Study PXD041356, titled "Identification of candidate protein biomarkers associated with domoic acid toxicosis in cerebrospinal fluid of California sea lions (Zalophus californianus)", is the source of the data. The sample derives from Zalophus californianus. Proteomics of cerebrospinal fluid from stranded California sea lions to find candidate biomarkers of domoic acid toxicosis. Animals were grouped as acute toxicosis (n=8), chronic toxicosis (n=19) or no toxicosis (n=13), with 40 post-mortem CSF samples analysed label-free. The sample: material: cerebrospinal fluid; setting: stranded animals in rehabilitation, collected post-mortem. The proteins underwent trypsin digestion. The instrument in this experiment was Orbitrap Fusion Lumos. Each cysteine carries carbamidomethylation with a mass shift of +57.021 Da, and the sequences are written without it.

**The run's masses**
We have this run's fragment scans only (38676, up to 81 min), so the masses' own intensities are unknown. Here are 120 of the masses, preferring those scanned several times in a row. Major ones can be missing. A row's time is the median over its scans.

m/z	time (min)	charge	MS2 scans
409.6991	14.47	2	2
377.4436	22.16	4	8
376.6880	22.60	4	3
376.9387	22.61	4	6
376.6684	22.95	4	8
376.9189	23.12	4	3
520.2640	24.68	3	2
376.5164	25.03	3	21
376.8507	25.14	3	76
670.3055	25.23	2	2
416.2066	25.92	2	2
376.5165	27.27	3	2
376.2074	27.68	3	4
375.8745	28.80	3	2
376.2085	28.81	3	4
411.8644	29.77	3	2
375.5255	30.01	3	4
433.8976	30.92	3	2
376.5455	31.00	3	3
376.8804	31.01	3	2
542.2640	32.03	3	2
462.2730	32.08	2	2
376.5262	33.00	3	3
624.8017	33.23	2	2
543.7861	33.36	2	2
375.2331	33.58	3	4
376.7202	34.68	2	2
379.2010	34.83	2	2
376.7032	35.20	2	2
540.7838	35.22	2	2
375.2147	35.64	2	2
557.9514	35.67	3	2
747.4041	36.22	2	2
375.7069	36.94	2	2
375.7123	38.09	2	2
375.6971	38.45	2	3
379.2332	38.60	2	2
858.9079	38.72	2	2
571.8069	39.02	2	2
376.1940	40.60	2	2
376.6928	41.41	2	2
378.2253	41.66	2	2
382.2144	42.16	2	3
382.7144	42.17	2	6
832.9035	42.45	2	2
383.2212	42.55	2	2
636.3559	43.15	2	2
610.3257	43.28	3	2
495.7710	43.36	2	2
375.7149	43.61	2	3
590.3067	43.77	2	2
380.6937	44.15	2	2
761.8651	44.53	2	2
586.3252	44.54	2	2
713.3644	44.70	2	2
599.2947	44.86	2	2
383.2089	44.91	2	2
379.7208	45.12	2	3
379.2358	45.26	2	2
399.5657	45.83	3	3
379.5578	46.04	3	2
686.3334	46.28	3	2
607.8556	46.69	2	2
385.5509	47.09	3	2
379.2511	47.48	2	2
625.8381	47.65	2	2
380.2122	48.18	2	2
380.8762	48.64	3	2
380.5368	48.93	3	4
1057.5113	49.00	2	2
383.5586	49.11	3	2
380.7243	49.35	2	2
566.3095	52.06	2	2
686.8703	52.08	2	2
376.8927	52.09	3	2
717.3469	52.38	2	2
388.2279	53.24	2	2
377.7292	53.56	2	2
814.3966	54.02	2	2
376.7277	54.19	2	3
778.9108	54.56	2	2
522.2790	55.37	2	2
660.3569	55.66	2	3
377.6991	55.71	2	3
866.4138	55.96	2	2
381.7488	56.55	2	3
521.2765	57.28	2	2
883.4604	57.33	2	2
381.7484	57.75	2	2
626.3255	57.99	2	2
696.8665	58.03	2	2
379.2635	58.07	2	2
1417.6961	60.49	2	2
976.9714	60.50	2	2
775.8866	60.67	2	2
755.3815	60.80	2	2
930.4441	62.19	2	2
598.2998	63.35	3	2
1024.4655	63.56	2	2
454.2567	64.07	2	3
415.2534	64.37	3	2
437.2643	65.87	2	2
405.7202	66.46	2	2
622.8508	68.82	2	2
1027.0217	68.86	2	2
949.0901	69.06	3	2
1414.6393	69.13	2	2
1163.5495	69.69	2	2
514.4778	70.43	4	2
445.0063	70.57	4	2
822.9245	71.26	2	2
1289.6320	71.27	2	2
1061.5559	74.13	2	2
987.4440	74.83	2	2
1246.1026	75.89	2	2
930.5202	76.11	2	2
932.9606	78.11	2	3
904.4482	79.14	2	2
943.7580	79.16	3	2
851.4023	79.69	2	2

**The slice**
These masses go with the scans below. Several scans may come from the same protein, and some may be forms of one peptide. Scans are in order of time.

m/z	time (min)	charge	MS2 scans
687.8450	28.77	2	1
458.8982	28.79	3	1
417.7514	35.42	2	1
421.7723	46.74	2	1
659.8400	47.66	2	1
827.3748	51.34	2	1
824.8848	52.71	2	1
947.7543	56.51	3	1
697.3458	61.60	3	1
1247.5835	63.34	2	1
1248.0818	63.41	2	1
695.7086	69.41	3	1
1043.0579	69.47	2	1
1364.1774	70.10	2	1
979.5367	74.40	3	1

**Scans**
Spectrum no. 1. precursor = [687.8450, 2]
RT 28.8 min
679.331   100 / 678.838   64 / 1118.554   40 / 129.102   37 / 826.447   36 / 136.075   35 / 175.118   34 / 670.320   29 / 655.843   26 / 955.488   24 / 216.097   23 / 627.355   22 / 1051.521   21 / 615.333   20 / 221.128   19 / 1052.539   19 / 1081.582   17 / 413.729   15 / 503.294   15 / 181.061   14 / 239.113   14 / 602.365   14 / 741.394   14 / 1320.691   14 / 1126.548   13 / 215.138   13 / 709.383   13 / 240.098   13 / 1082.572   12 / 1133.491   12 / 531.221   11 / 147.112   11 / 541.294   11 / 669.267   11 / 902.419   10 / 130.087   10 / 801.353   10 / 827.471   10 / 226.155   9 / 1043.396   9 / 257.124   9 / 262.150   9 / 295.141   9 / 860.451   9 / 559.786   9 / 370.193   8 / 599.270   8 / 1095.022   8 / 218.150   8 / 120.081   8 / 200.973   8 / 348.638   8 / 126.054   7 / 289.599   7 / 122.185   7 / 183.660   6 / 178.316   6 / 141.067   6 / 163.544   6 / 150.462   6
Sequences that fit:
1. QQYEHSVQISR - 0.99
Identified fragments:
  136.075 immonium Y
  175.118 y1
  239.113 b2-18
  240.098 b2-17
  257.124 b2
  262.150 y2
  413.729 y7^2
  503.294 y4
  531.221 b4-18
  559.786 y9^2
  602.365 y5
  669.267 b5-17
  678.838 precursor-18^2
  679.331 precursor-17^2
  826.447 y7
  955.488 y8
  1118.554 y9

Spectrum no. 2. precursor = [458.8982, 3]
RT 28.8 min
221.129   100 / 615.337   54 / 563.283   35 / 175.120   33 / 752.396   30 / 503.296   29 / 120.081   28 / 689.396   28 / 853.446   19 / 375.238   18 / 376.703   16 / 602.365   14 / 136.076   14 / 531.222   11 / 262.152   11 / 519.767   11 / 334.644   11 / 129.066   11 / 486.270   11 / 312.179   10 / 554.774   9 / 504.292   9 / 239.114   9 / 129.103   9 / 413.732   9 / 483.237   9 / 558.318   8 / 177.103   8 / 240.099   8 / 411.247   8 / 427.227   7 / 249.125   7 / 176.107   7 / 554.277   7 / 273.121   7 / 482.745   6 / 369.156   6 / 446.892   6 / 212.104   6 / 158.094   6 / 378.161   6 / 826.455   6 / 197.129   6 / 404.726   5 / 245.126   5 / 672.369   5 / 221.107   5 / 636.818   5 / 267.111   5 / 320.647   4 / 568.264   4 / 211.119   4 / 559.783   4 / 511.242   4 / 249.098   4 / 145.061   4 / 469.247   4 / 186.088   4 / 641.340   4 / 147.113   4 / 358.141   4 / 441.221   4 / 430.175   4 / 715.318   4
Same neutral mass as scan 1, at another charge and at about the same time. Shared peaks include scan 1's y1, y2, y4, y5, y7, y7^2 and y9^2.
Sequences that fit:
1. QQYEHSVQISR - 0.99
Identified fragments:
  136.076 immonium Y
  158.094 y1-17
  175.120 y1
  239.114 b2-18
  240.099 b2-17
  245.126 y2-17
  262.152 y2
  334.644 b5-18^2
  375.238 y3
  378.161 b6-18^2
  404.726 y7-18^2
  413.732 y7^2
  430.175 int YEH
  469.247 y8-18^2
  486.270 y4-17
  503.296 y4
  531.222 b4-18
  559.783 y9^2
  602.365 y5
  672.369 y6-17
  689.396 y6
  826.455 y7
Probable co-eluting peptide: TFSGQTHGFVHR (3+, m/z 458.56): b2 249.125, y2 312.179, y3 411.247, y4 558.318, y5 615.337, y6 752.396, y7 853.446

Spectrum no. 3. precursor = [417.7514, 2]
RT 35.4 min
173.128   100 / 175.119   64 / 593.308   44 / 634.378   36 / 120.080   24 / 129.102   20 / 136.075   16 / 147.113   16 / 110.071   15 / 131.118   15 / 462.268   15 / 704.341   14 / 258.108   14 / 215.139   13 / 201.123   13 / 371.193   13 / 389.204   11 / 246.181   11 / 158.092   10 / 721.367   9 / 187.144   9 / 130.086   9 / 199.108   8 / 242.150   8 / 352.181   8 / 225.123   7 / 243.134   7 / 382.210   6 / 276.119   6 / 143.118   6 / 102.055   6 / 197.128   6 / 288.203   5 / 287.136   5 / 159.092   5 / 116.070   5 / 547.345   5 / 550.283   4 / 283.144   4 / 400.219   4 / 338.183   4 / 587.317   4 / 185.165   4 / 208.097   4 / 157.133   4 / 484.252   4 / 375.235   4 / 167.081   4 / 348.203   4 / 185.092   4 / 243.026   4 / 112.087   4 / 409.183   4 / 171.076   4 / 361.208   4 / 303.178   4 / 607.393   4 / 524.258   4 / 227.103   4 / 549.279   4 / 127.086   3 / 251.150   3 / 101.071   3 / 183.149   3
Sequences that fit:
1. TVSLSSLK - 0.80
2. VTSVSTLK - 0.10
Identified fragments, taking the likeliest candidate:
  129.102 y1-18
  130.086 y1-17
  147.113 y1
  173.128 a2
  201.123 b2
  547.345 y5
  634.378 y6

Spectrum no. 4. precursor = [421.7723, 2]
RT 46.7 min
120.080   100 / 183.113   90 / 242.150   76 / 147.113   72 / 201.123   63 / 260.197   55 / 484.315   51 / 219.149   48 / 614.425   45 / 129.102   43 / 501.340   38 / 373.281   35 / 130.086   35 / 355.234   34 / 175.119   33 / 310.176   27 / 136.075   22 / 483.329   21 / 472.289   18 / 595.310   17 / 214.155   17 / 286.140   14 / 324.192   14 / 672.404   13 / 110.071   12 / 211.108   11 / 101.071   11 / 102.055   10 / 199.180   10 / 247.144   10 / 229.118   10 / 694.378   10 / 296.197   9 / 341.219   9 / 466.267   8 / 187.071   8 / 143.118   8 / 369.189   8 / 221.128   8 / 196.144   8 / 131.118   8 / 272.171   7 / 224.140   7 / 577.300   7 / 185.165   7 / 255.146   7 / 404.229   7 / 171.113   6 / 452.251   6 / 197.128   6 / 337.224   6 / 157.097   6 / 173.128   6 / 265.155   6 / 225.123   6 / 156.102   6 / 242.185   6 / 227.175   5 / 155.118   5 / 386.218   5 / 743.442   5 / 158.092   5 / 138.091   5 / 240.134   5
Sequences that fit:
1. EVIQILK - 0.98
Identified fragments:
  101.071 immonium Q
  102.055 a1
  129.102 y1-18
  130.086 y1-17
  147.113 y1
  201.123 a2
  211.108 b2-18
  229.118 b2
  242.185 y2-18
  260.197 y2
  324.192 b3-18
  341.219 int VIQ
  355.234 int IQI
  373.281 y3
  452.251 b4-18
  483.329 y4-18
  484.315 y4-17
  501.340 y4
  614.425 y5

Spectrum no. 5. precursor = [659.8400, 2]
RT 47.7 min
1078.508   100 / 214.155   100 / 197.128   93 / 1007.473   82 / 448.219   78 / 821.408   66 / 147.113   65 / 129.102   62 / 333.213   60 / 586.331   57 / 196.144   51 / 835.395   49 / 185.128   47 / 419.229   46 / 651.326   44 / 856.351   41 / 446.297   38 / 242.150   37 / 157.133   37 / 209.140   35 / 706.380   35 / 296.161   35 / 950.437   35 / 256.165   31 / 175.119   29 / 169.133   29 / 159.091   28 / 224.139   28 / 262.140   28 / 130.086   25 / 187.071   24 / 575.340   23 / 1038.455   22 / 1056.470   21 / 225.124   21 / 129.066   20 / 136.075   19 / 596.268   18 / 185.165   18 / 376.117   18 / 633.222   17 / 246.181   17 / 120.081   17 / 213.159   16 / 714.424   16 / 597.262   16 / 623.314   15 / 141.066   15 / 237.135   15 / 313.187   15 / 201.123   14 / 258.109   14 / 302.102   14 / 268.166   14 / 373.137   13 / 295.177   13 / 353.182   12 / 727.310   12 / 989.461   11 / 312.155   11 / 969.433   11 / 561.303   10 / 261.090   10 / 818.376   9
Sequences that fit:
1. LAAIDPDTGFNGK - 0.99
Identified fragments:
  120.081 immonium F
  129.102 y1-18
  130.086 y1-17
  147.113 y1
  157.133 a2
  185.128 b2
  256.165 b3
  448.219 y4-17
  623.314 y6
  651.326 precursor-17^2
  835.395 y8
Probable co-eluting peptide: QLAGEDMEISVK (2+, m/z 660.33): b2 242.150, y2 246.181, b3 313.187, y3 333.213, y4 446.297, y5 575.340, y6 706.380, y7 821.408, y9 1007.473, y10 1078.508

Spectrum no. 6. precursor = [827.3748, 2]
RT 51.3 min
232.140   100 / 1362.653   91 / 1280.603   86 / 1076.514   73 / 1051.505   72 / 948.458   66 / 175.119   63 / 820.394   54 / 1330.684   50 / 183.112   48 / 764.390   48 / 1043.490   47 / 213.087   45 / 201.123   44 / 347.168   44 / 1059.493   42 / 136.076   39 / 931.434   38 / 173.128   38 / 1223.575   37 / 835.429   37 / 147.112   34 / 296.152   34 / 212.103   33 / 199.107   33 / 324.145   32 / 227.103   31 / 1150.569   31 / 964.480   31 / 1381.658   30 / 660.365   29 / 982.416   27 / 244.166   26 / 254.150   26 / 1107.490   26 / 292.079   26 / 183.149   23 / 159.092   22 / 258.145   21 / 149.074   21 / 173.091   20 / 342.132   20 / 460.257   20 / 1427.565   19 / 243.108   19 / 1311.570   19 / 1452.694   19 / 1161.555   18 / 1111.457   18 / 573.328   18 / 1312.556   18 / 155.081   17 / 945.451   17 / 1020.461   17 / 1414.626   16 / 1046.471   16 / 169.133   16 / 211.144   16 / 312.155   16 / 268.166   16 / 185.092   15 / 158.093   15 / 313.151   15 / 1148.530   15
Sequences that fit:
1. MCPDVSEAPELYSR - 0.90
Identified fragments:
  136.076 immonium Y
  158.093 y1-17
  175.119 y1
  292.079 b2
  312.155 int PDV
  764.390 y6
  835.429 y7
  964.480 y8
  1051.505 y9
  1150.569 y10
  1362.653 y12

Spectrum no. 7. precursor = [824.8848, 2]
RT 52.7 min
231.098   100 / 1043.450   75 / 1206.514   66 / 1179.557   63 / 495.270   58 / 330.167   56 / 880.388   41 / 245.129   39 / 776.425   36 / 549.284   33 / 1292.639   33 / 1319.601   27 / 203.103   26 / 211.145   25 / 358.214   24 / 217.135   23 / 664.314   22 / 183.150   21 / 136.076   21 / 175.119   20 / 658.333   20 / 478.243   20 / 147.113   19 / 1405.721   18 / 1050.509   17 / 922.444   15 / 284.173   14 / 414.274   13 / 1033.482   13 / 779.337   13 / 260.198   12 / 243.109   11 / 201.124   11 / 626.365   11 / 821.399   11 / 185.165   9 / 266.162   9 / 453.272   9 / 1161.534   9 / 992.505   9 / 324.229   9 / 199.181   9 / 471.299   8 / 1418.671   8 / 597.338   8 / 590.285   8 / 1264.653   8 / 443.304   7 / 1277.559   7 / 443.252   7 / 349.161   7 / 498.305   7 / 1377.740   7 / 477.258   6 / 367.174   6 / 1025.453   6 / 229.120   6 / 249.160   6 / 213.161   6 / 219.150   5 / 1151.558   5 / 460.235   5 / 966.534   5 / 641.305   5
Sequences that fit:
1. TEVLYYTDDTAMAR - 0.98
Identified fragments:
  136.076 immonium Y
  175.119 y1
  185.165 int VL-28
  201.124 int EV-28
  203.103 a2
  213.161 int VL
  229.120 int EV
  231.098 b2
  330.167 b3
  443.252 b4
  549.284 y5
  664.314 y6
  779.337 y7
  880.388 y8
  1043.450 y9
  1206.514 y10
  1319.601 y11
  1418.671 y12
Probable co-eluting peptide: FPLIEQTYYPNHK (2+, m/z 825.42): y1 147.113, b2 245.129, y2 284.173, b3 358.214, b4 471.299, y4 495.270, y5 658.333, y6 821.399, y7 922.444, y8 1050.509, y10 1292.639, y11 1405.721

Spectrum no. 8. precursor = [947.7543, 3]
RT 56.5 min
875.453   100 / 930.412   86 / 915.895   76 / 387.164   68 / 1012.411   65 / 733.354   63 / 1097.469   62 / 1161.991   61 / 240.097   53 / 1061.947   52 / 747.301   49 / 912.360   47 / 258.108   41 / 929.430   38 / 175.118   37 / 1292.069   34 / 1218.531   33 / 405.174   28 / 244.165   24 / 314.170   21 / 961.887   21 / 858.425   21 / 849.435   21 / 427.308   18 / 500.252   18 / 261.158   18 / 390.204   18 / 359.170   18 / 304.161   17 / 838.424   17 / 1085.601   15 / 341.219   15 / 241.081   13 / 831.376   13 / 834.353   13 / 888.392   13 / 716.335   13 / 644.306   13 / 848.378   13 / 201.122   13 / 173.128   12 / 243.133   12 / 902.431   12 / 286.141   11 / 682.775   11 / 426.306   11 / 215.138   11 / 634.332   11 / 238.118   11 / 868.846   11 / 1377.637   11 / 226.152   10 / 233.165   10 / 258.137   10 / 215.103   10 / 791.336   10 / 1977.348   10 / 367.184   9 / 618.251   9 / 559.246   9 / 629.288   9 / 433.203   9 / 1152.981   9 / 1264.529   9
Sequences that fit:
1. EQFLEAVTVSAGDEEEEEDGSREER isolated at M+1 - 0.99
Identified fragments:
  173.128 int VT-28
  175.118 y1
  201.122 int VT
  215.138 int LE-28
  233.165 int FL-28
  240.097 b2-18
  241.081 b2-17
  243.133 int LE
  258.108 b2
  261.158 int FL
  304.161 y2
  314.170 int LEA
  367.184 y6^2
  387.164 b3-18
  405.174 b3
  433.203 y3
  500.252 b4-18
  618.251 y10^2
  629.288 b5-18
  682.775 y11^2
  716.335 y6-17
  733.354 y6
  747.301 y12^2
  848.378 y7
  868.846 y15^2
  912.360 y16^2
  961.887 y17^2
  1012.411 y18^2
  1061.947 y19^2
  1097.469 y20^2
  1152.981 y21-18^2
  1161.991 y21^2
  1218.531 y22^2
  1292.069 y23^2

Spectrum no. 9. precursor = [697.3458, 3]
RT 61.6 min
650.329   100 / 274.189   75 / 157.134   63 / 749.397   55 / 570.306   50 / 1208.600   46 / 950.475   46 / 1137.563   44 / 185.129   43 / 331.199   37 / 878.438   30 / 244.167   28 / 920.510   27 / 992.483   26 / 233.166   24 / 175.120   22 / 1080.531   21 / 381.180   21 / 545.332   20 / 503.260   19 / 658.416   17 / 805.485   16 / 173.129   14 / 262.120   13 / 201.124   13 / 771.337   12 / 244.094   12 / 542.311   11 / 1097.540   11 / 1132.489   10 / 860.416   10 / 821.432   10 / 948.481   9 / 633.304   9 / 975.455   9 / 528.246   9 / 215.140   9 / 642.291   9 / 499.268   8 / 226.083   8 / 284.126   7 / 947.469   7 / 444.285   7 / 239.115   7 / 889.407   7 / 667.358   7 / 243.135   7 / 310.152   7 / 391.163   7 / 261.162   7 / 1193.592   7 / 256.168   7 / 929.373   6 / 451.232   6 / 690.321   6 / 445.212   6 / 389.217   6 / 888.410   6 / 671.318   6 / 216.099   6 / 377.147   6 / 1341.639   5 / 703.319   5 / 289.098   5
Sequences that fit: no peptide assigned

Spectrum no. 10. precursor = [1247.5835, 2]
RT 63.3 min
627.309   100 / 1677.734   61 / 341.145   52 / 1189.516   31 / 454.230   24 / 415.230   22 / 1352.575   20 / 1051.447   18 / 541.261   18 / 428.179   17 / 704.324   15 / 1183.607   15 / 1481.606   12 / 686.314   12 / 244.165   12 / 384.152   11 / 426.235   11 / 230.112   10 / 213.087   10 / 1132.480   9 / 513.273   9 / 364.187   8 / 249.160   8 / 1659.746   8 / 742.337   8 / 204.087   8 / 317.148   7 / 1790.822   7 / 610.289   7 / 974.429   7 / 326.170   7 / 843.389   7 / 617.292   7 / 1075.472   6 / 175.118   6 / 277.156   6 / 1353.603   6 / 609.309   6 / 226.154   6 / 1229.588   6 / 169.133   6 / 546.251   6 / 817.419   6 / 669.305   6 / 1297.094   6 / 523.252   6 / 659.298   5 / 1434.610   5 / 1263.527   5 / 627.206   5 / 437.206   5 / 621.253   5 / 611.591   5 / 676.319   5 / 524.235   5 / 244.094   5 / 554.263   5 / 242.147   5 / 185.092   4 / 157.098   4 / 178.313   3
Sequences that fit:
1. YISPDQLPVEYGGTMTDPDGNPK - 0.99
Identified fragments:
  157.098 int SP-28
  185.092 int SP
  213.087 int PD
  226.154 y2-18
  244.094 int DQ
  244.165 y2
  249.160 a2
  277.156 b2
  326.170 int PVE
  341.145 int PDQ
  364.187 b3
  384.152 int PDGN
  415.230 y4
  428.179 int SPDQ
  454.230 int PDQL
  610.289 y6-17
  627.309 y6
  686.314 b6-18
  704.324 b6
  742.337 y7
  817.419 b7
  843.389 y8
  974.429 y9
  1075.472 y10
  1132.480 y11
  1189.516 y12
  1352.575 y13
  1481.606 y14
  1659.746 y16-18
  1677.734 y16
  1790.822 y17

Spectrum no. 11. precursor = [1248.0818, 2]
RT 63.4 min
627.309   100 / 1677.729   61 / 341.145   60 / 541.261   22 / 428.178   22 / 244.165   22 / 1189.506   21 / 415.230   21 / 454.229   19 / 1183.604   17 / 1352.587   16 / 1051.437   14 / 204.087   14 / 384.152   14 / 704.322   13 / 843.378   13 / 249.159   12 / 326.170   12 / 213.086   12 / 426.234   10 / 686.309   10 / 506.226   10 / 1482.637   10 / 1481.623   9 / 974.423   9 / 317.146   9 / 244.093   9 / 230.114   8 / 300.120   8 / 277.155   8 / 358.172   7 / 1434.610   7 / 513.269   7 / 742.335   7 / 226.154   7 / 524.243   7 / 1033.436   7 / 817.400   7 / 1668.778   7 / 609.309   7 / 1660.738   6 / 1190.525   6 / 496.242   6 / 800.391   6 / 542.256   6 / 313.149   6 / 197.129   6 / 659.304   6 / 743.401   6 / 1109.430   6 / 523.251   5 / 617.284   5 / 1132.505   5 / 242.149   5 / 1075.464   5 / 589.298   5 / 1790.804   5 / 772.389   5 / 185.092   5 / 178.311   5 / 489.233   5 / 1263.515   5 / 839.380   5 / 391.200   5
Sequences that fit:
1. YISPDQLPVEYGGTMTDPDGNPK isolated at M+1 - 0.99
Identified fragments:
  185.092 int SP
  197.129 int PV
  213.086 int PD
  226.154 y2-18
  242.149 int QL
  244.093 int DQ
  244.165 y2
  249.159 a2
  277.155 b2
  300.120 int SPD
  326.170 int PVE
  341.145 int PDQ
  384.152 int PDGN
  415.230 y4
  428.178 int SPDQ
  454.229 int PDQL
  489.233 int PVEY
  609.309 y6-18
  627.309 y6
  686.309 b6-18
  704.322 b6
  742.335 y7
  800.391 b7-17
  817.400 b7
  839.380 y16^2
  843.378 y8
  974.423 y9
  1075.464 y10
  1132.505 y11
  1189.506 y12
  1352.587 y13
  1481.623 y14
  1482.637 y14+i
  1660.738 y16-17
  1677.729 y16
  1790.804 y17

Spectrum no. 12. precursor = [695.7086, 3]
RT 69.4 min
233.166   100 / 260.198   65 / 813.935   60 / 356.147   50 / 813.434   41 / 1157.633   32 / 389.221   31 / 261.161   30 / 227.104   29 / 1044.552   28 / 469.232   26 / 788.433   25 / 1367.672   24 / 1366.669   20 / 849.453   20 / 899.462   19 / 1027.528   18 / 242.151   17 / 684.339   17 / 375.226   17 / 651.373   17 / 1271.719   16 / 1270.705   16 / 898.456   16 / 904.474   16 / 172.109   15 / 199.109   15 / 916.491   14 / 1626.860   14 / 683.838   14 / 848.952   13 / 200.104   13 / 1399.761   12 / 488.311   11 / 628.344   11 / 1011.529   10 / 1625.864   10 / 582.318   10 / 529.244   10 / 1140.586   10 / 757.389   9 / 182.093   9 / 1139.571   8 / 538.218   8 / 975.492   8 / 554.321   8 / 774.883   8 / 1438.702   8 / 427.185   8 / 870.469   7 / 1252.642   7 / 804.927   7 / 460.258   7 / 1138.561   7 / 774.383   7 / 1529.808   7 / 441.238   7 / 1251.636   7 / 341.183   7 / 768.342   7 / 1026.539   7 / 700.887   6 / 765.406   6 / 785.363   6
Sequences that fit:
1. FLQAPEELLQQHYLDLK - 0.99
Identified fragments:
  172.109 int QA-28
  199.109 int PE-28
  200.104 int QA
  227.104 int PE
  233.166 a2
  242.151 int LQ
  260.198 y2
  261.161 b2
  356.147 int PEE
  375.226 y3
  389.221 b3
  427.185 int APEE
  460.258 b4
  469.232 int PEEL
  488.311 y4
  529.244 int HYLD
  582.318 int PEELL
  651.373 y5
  788.433 y6
  804.927 y13-17^2
  813.434 y13^2
  813.935 y13^2+i
  848.952 y14^2
  849.453 y14^2+i
  899.462 y7-17
  904.474 y15-17^2
  916.491 y7
  1026.539 y8-18
  1027.528 y8-17
  1044.552 y8
  1157.633 y9
  1399.761 y11
  1625.864 y13
  1626.860 y13+i

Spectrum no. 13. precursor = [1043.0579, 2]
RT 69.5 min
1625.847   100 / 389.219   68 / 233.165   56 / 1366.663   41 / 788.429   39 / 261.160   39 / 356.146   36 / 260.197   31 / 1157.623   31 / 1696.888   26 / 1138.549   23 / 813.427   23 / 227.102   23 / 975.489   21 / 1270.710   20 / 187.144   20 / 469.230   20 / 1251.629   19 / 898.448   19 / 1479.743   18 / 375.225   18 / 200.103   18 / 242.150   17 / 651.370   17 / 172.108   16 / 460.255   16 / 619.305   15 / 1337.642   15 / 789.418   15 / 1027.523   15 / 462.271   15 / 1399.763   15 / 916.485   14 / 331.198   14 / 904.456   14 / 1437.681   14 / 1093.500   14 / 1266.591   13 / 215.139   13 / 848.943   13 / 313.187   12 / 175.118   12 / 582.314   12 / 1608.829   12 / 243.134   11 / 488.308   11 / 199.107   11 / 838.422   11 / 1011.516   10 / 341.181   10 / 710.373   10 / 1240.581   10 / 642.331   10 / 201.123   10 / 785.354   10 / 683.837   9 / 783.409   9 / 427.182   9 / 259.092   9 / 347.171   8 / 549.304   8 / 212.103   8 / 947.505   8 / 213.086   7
The same neutral mass as scan 12, in a different charge state and at about the same time. Shared peaks include scan 12's y5, y6, y7, y9, y11, y13, y13^2 and y14^2.
Sequences that fit:
1. FLQAPEELLQQHYLDLK - 0.99
Identified fragments:
  172.108 int QA-28
  199.107 int PE-28
  200.103 int QA
  215.139 int EL-28
  227.102 int PE
  233.165 a2
  242.150 int LQ
  243.134 int EL
  259.092 int EE
  260.197 y2
  261.160 b2
  313.187 int LQA
  356.146 int PEE
  375.225 y3
  389.219 b3
  427.182 int APEE
  460.255 b4
  469.230 int PEEL
  488.308 y4
  582.314 int PEELL
  651.370 y5
  710.373 int PEELLQ
  788.429 y6
  813.427 y13^2
  848.943 y14^2
  904.456 b15-18^2
  916.485 y7
  1027.523 y8-17
  1157.623 y9
  1270.710 y10
  1399.763 y11
  1608.829 y13-17
  1625.847 y13
  1696.888 y14

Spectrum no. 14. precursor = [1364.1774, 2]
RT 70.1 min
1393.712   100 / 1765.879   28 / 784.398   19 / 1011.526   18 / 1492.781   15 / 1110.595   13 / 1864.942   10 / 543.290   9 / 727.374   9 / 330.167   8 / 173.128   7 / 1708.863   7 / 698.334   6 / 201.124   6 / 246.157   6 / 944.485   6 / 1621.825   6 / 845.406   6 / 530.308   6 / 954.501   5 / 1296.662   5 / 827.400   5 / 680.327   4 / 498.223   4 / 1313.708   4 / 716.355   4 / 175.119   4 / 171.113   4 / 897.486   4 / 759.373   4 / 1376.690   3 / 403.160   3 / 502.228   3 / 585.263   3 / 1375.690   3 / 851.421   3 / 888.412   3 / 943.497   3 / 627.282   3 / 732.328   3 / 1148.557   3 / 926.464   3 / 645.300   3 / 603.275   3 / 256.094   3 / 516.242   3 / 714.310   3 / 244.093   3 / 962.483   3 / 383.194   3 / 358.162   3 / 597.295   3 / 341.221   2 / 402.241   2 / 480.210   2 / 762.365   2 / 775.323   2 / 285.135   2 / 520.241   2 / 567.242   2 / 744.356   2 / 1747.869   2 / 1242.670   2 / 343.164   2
Sequences that fit:
1. SIELDGTFVGSEVPGEVGGLGPSPAEAR - 0.99
Identified fragments:
  171.113 int GL
  173.128 a2
  175.119 y1
  201.124 b2
  246.157 y2
  330.167 b3
  343.164 int GEVG
  358.162 int ELD
  383.194 int EVPG
  543.290 y5
  597.295 b6-18
  698.334 b7-18
  716.355 b7
  727.374 y7
  784.398 y8
  845.406 b8-18
  897.486 y9
  944.485 b9-18
  954.501 y10
  962.483 b9
  1011.526 y11
  1110.595 y12
  1296.662 y14
  1375.690 y15-18
  1376.690 y15-17
  1393.712 y15
  1492.781 y16
  1621.825 y17
  1708.863 y18
  1747.869 y19-18
  1765.879 y19
  1864.942 y20

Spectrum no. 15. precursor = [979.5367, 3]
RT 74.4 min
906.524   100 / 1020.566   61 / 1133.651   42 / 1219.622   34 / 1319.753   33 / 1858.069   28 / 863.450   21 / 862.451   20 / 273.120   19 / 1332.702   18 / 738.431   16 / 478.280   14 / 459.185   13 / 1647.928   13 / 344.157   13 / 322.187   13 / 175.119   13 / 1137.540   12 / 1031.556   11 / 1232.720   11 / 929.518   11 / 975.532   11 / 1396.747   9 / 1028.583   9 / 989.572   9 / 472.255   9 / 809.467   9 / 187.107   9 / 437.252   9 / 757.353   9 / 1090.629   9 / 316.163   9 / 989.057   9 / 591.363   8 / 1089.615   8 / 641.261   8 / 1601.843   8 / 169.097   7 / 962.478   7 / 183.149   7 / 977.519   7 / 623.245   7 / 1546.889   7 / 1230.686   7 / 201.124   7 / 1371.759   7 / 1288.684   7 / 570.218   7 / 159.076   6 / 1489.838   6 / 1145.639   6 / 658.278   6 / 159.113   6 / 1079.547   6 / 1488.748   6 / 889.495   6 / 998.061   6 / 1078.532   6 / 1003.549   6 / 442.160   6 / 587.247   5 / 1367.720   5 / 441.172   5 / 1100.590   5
Sequences that fit:
1. TGNADQAVAIHPITGGISVLNPAFLGVFR isolated at M+1 - 0.99
Identified fragments:
  159.076 b2
  159.113 int SV-28
  169.097 int PA
  175.119 y1
  187.107 int SV
  201.124 int IS
  273.120 b3
  316.163 a4
  322.187 y2
  344.157 b4
  441.172 b5-18
  442.160 b5-17
  459.185 b5
  478.280 y4
  570.218 b6-17
  587.247 b6
  591.363 y5
  641.261 b7-17
  658.278 b7
  738.431 y6
  757.353 b8
  809.467 y7
  889.495 y8-17
  906.524 y8
  989.057 y19-18^2
  998.061 y19^2
  1003.549 y9-17
  1020.566 y9
  1078.532 b11
  1133.651 y10
  1230.686 y24-17^2
  1232.720 y11
  1288.684 b13
  1319.753 y12
  1489.838 y14
  1546.889 y15
  1647.928 y16
  1858.069 y18

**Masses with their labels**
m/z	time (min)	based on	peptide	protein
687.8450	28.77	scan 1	QQYEHSVQISR	SEC14L2
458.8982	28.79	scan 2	QQYEHSVQISR	SEC14L2
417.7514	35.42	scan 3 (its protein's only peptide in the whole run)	TVSLSSLK (uncertain)	CWF19L2, if the peptide is right (rests on one peptide)
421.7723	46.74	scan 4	EVIQILK	SLC8A2
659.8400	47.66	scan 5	LAAIDPDTGFNGK	FAT2
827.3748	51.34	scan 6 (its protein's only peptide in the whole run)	MCPDVSEAPELYSR	MRGPRF (rests on one peptide)
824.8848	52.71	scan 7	TEVLYYTDDTAMAR	ADPRS
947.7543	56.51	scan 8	EQFLEAVTVSAGDEEEEEDGSREER isolated at M+1	SLC8A2
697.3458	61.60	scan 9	not assigned	-
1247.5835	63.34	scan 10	YISPDQLPVEYGGTMTDPDGNPK	SEC14L2
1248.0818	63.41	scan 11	YISPDQLPVEYGGTMTDPDGNPK isolated at M+1	SEC14L2
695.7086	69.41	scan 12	FLQAPEELLQQHYLDLK	Nucleoside diphosphate kinase (A0A6J2FQ08)
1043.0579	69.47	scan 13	FLQAPEELLQQHYLDLK	Nucleoside diphosphate kinase (A0A6J2FQ08)
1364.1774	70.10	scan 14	SIELDGTFVGSEVPGEVGGLGPSPAEAR	SLC8A2
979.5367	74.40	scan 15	TGNADQAVAIHPITGGISVLNPAFLGVFR isolated at M+1	FAT2

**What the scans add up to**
- Scans 1, 2, 10 and 11: 2 peptides of SEC14-like protein 2 isoform X1 (SEC14L2, A0A6J2BJI3). These scans cover residues 234-256 and 279-289 of its 406 residues.
- Scans 4, 8 and 14: 3 peptides of Sodium/calcium exchanger 1 (SLC8A2, A0A6J2FDI8). These scans cover residues 279-306, 314-320 and 693-717 of its 921 residues.
- Scans 5 and 15: 2 peptides of Protocadherin Fat 2 (FAT2, A0A6J2E063). These scans cover residues 737-749 and 1909-1937 of its 4351 residues.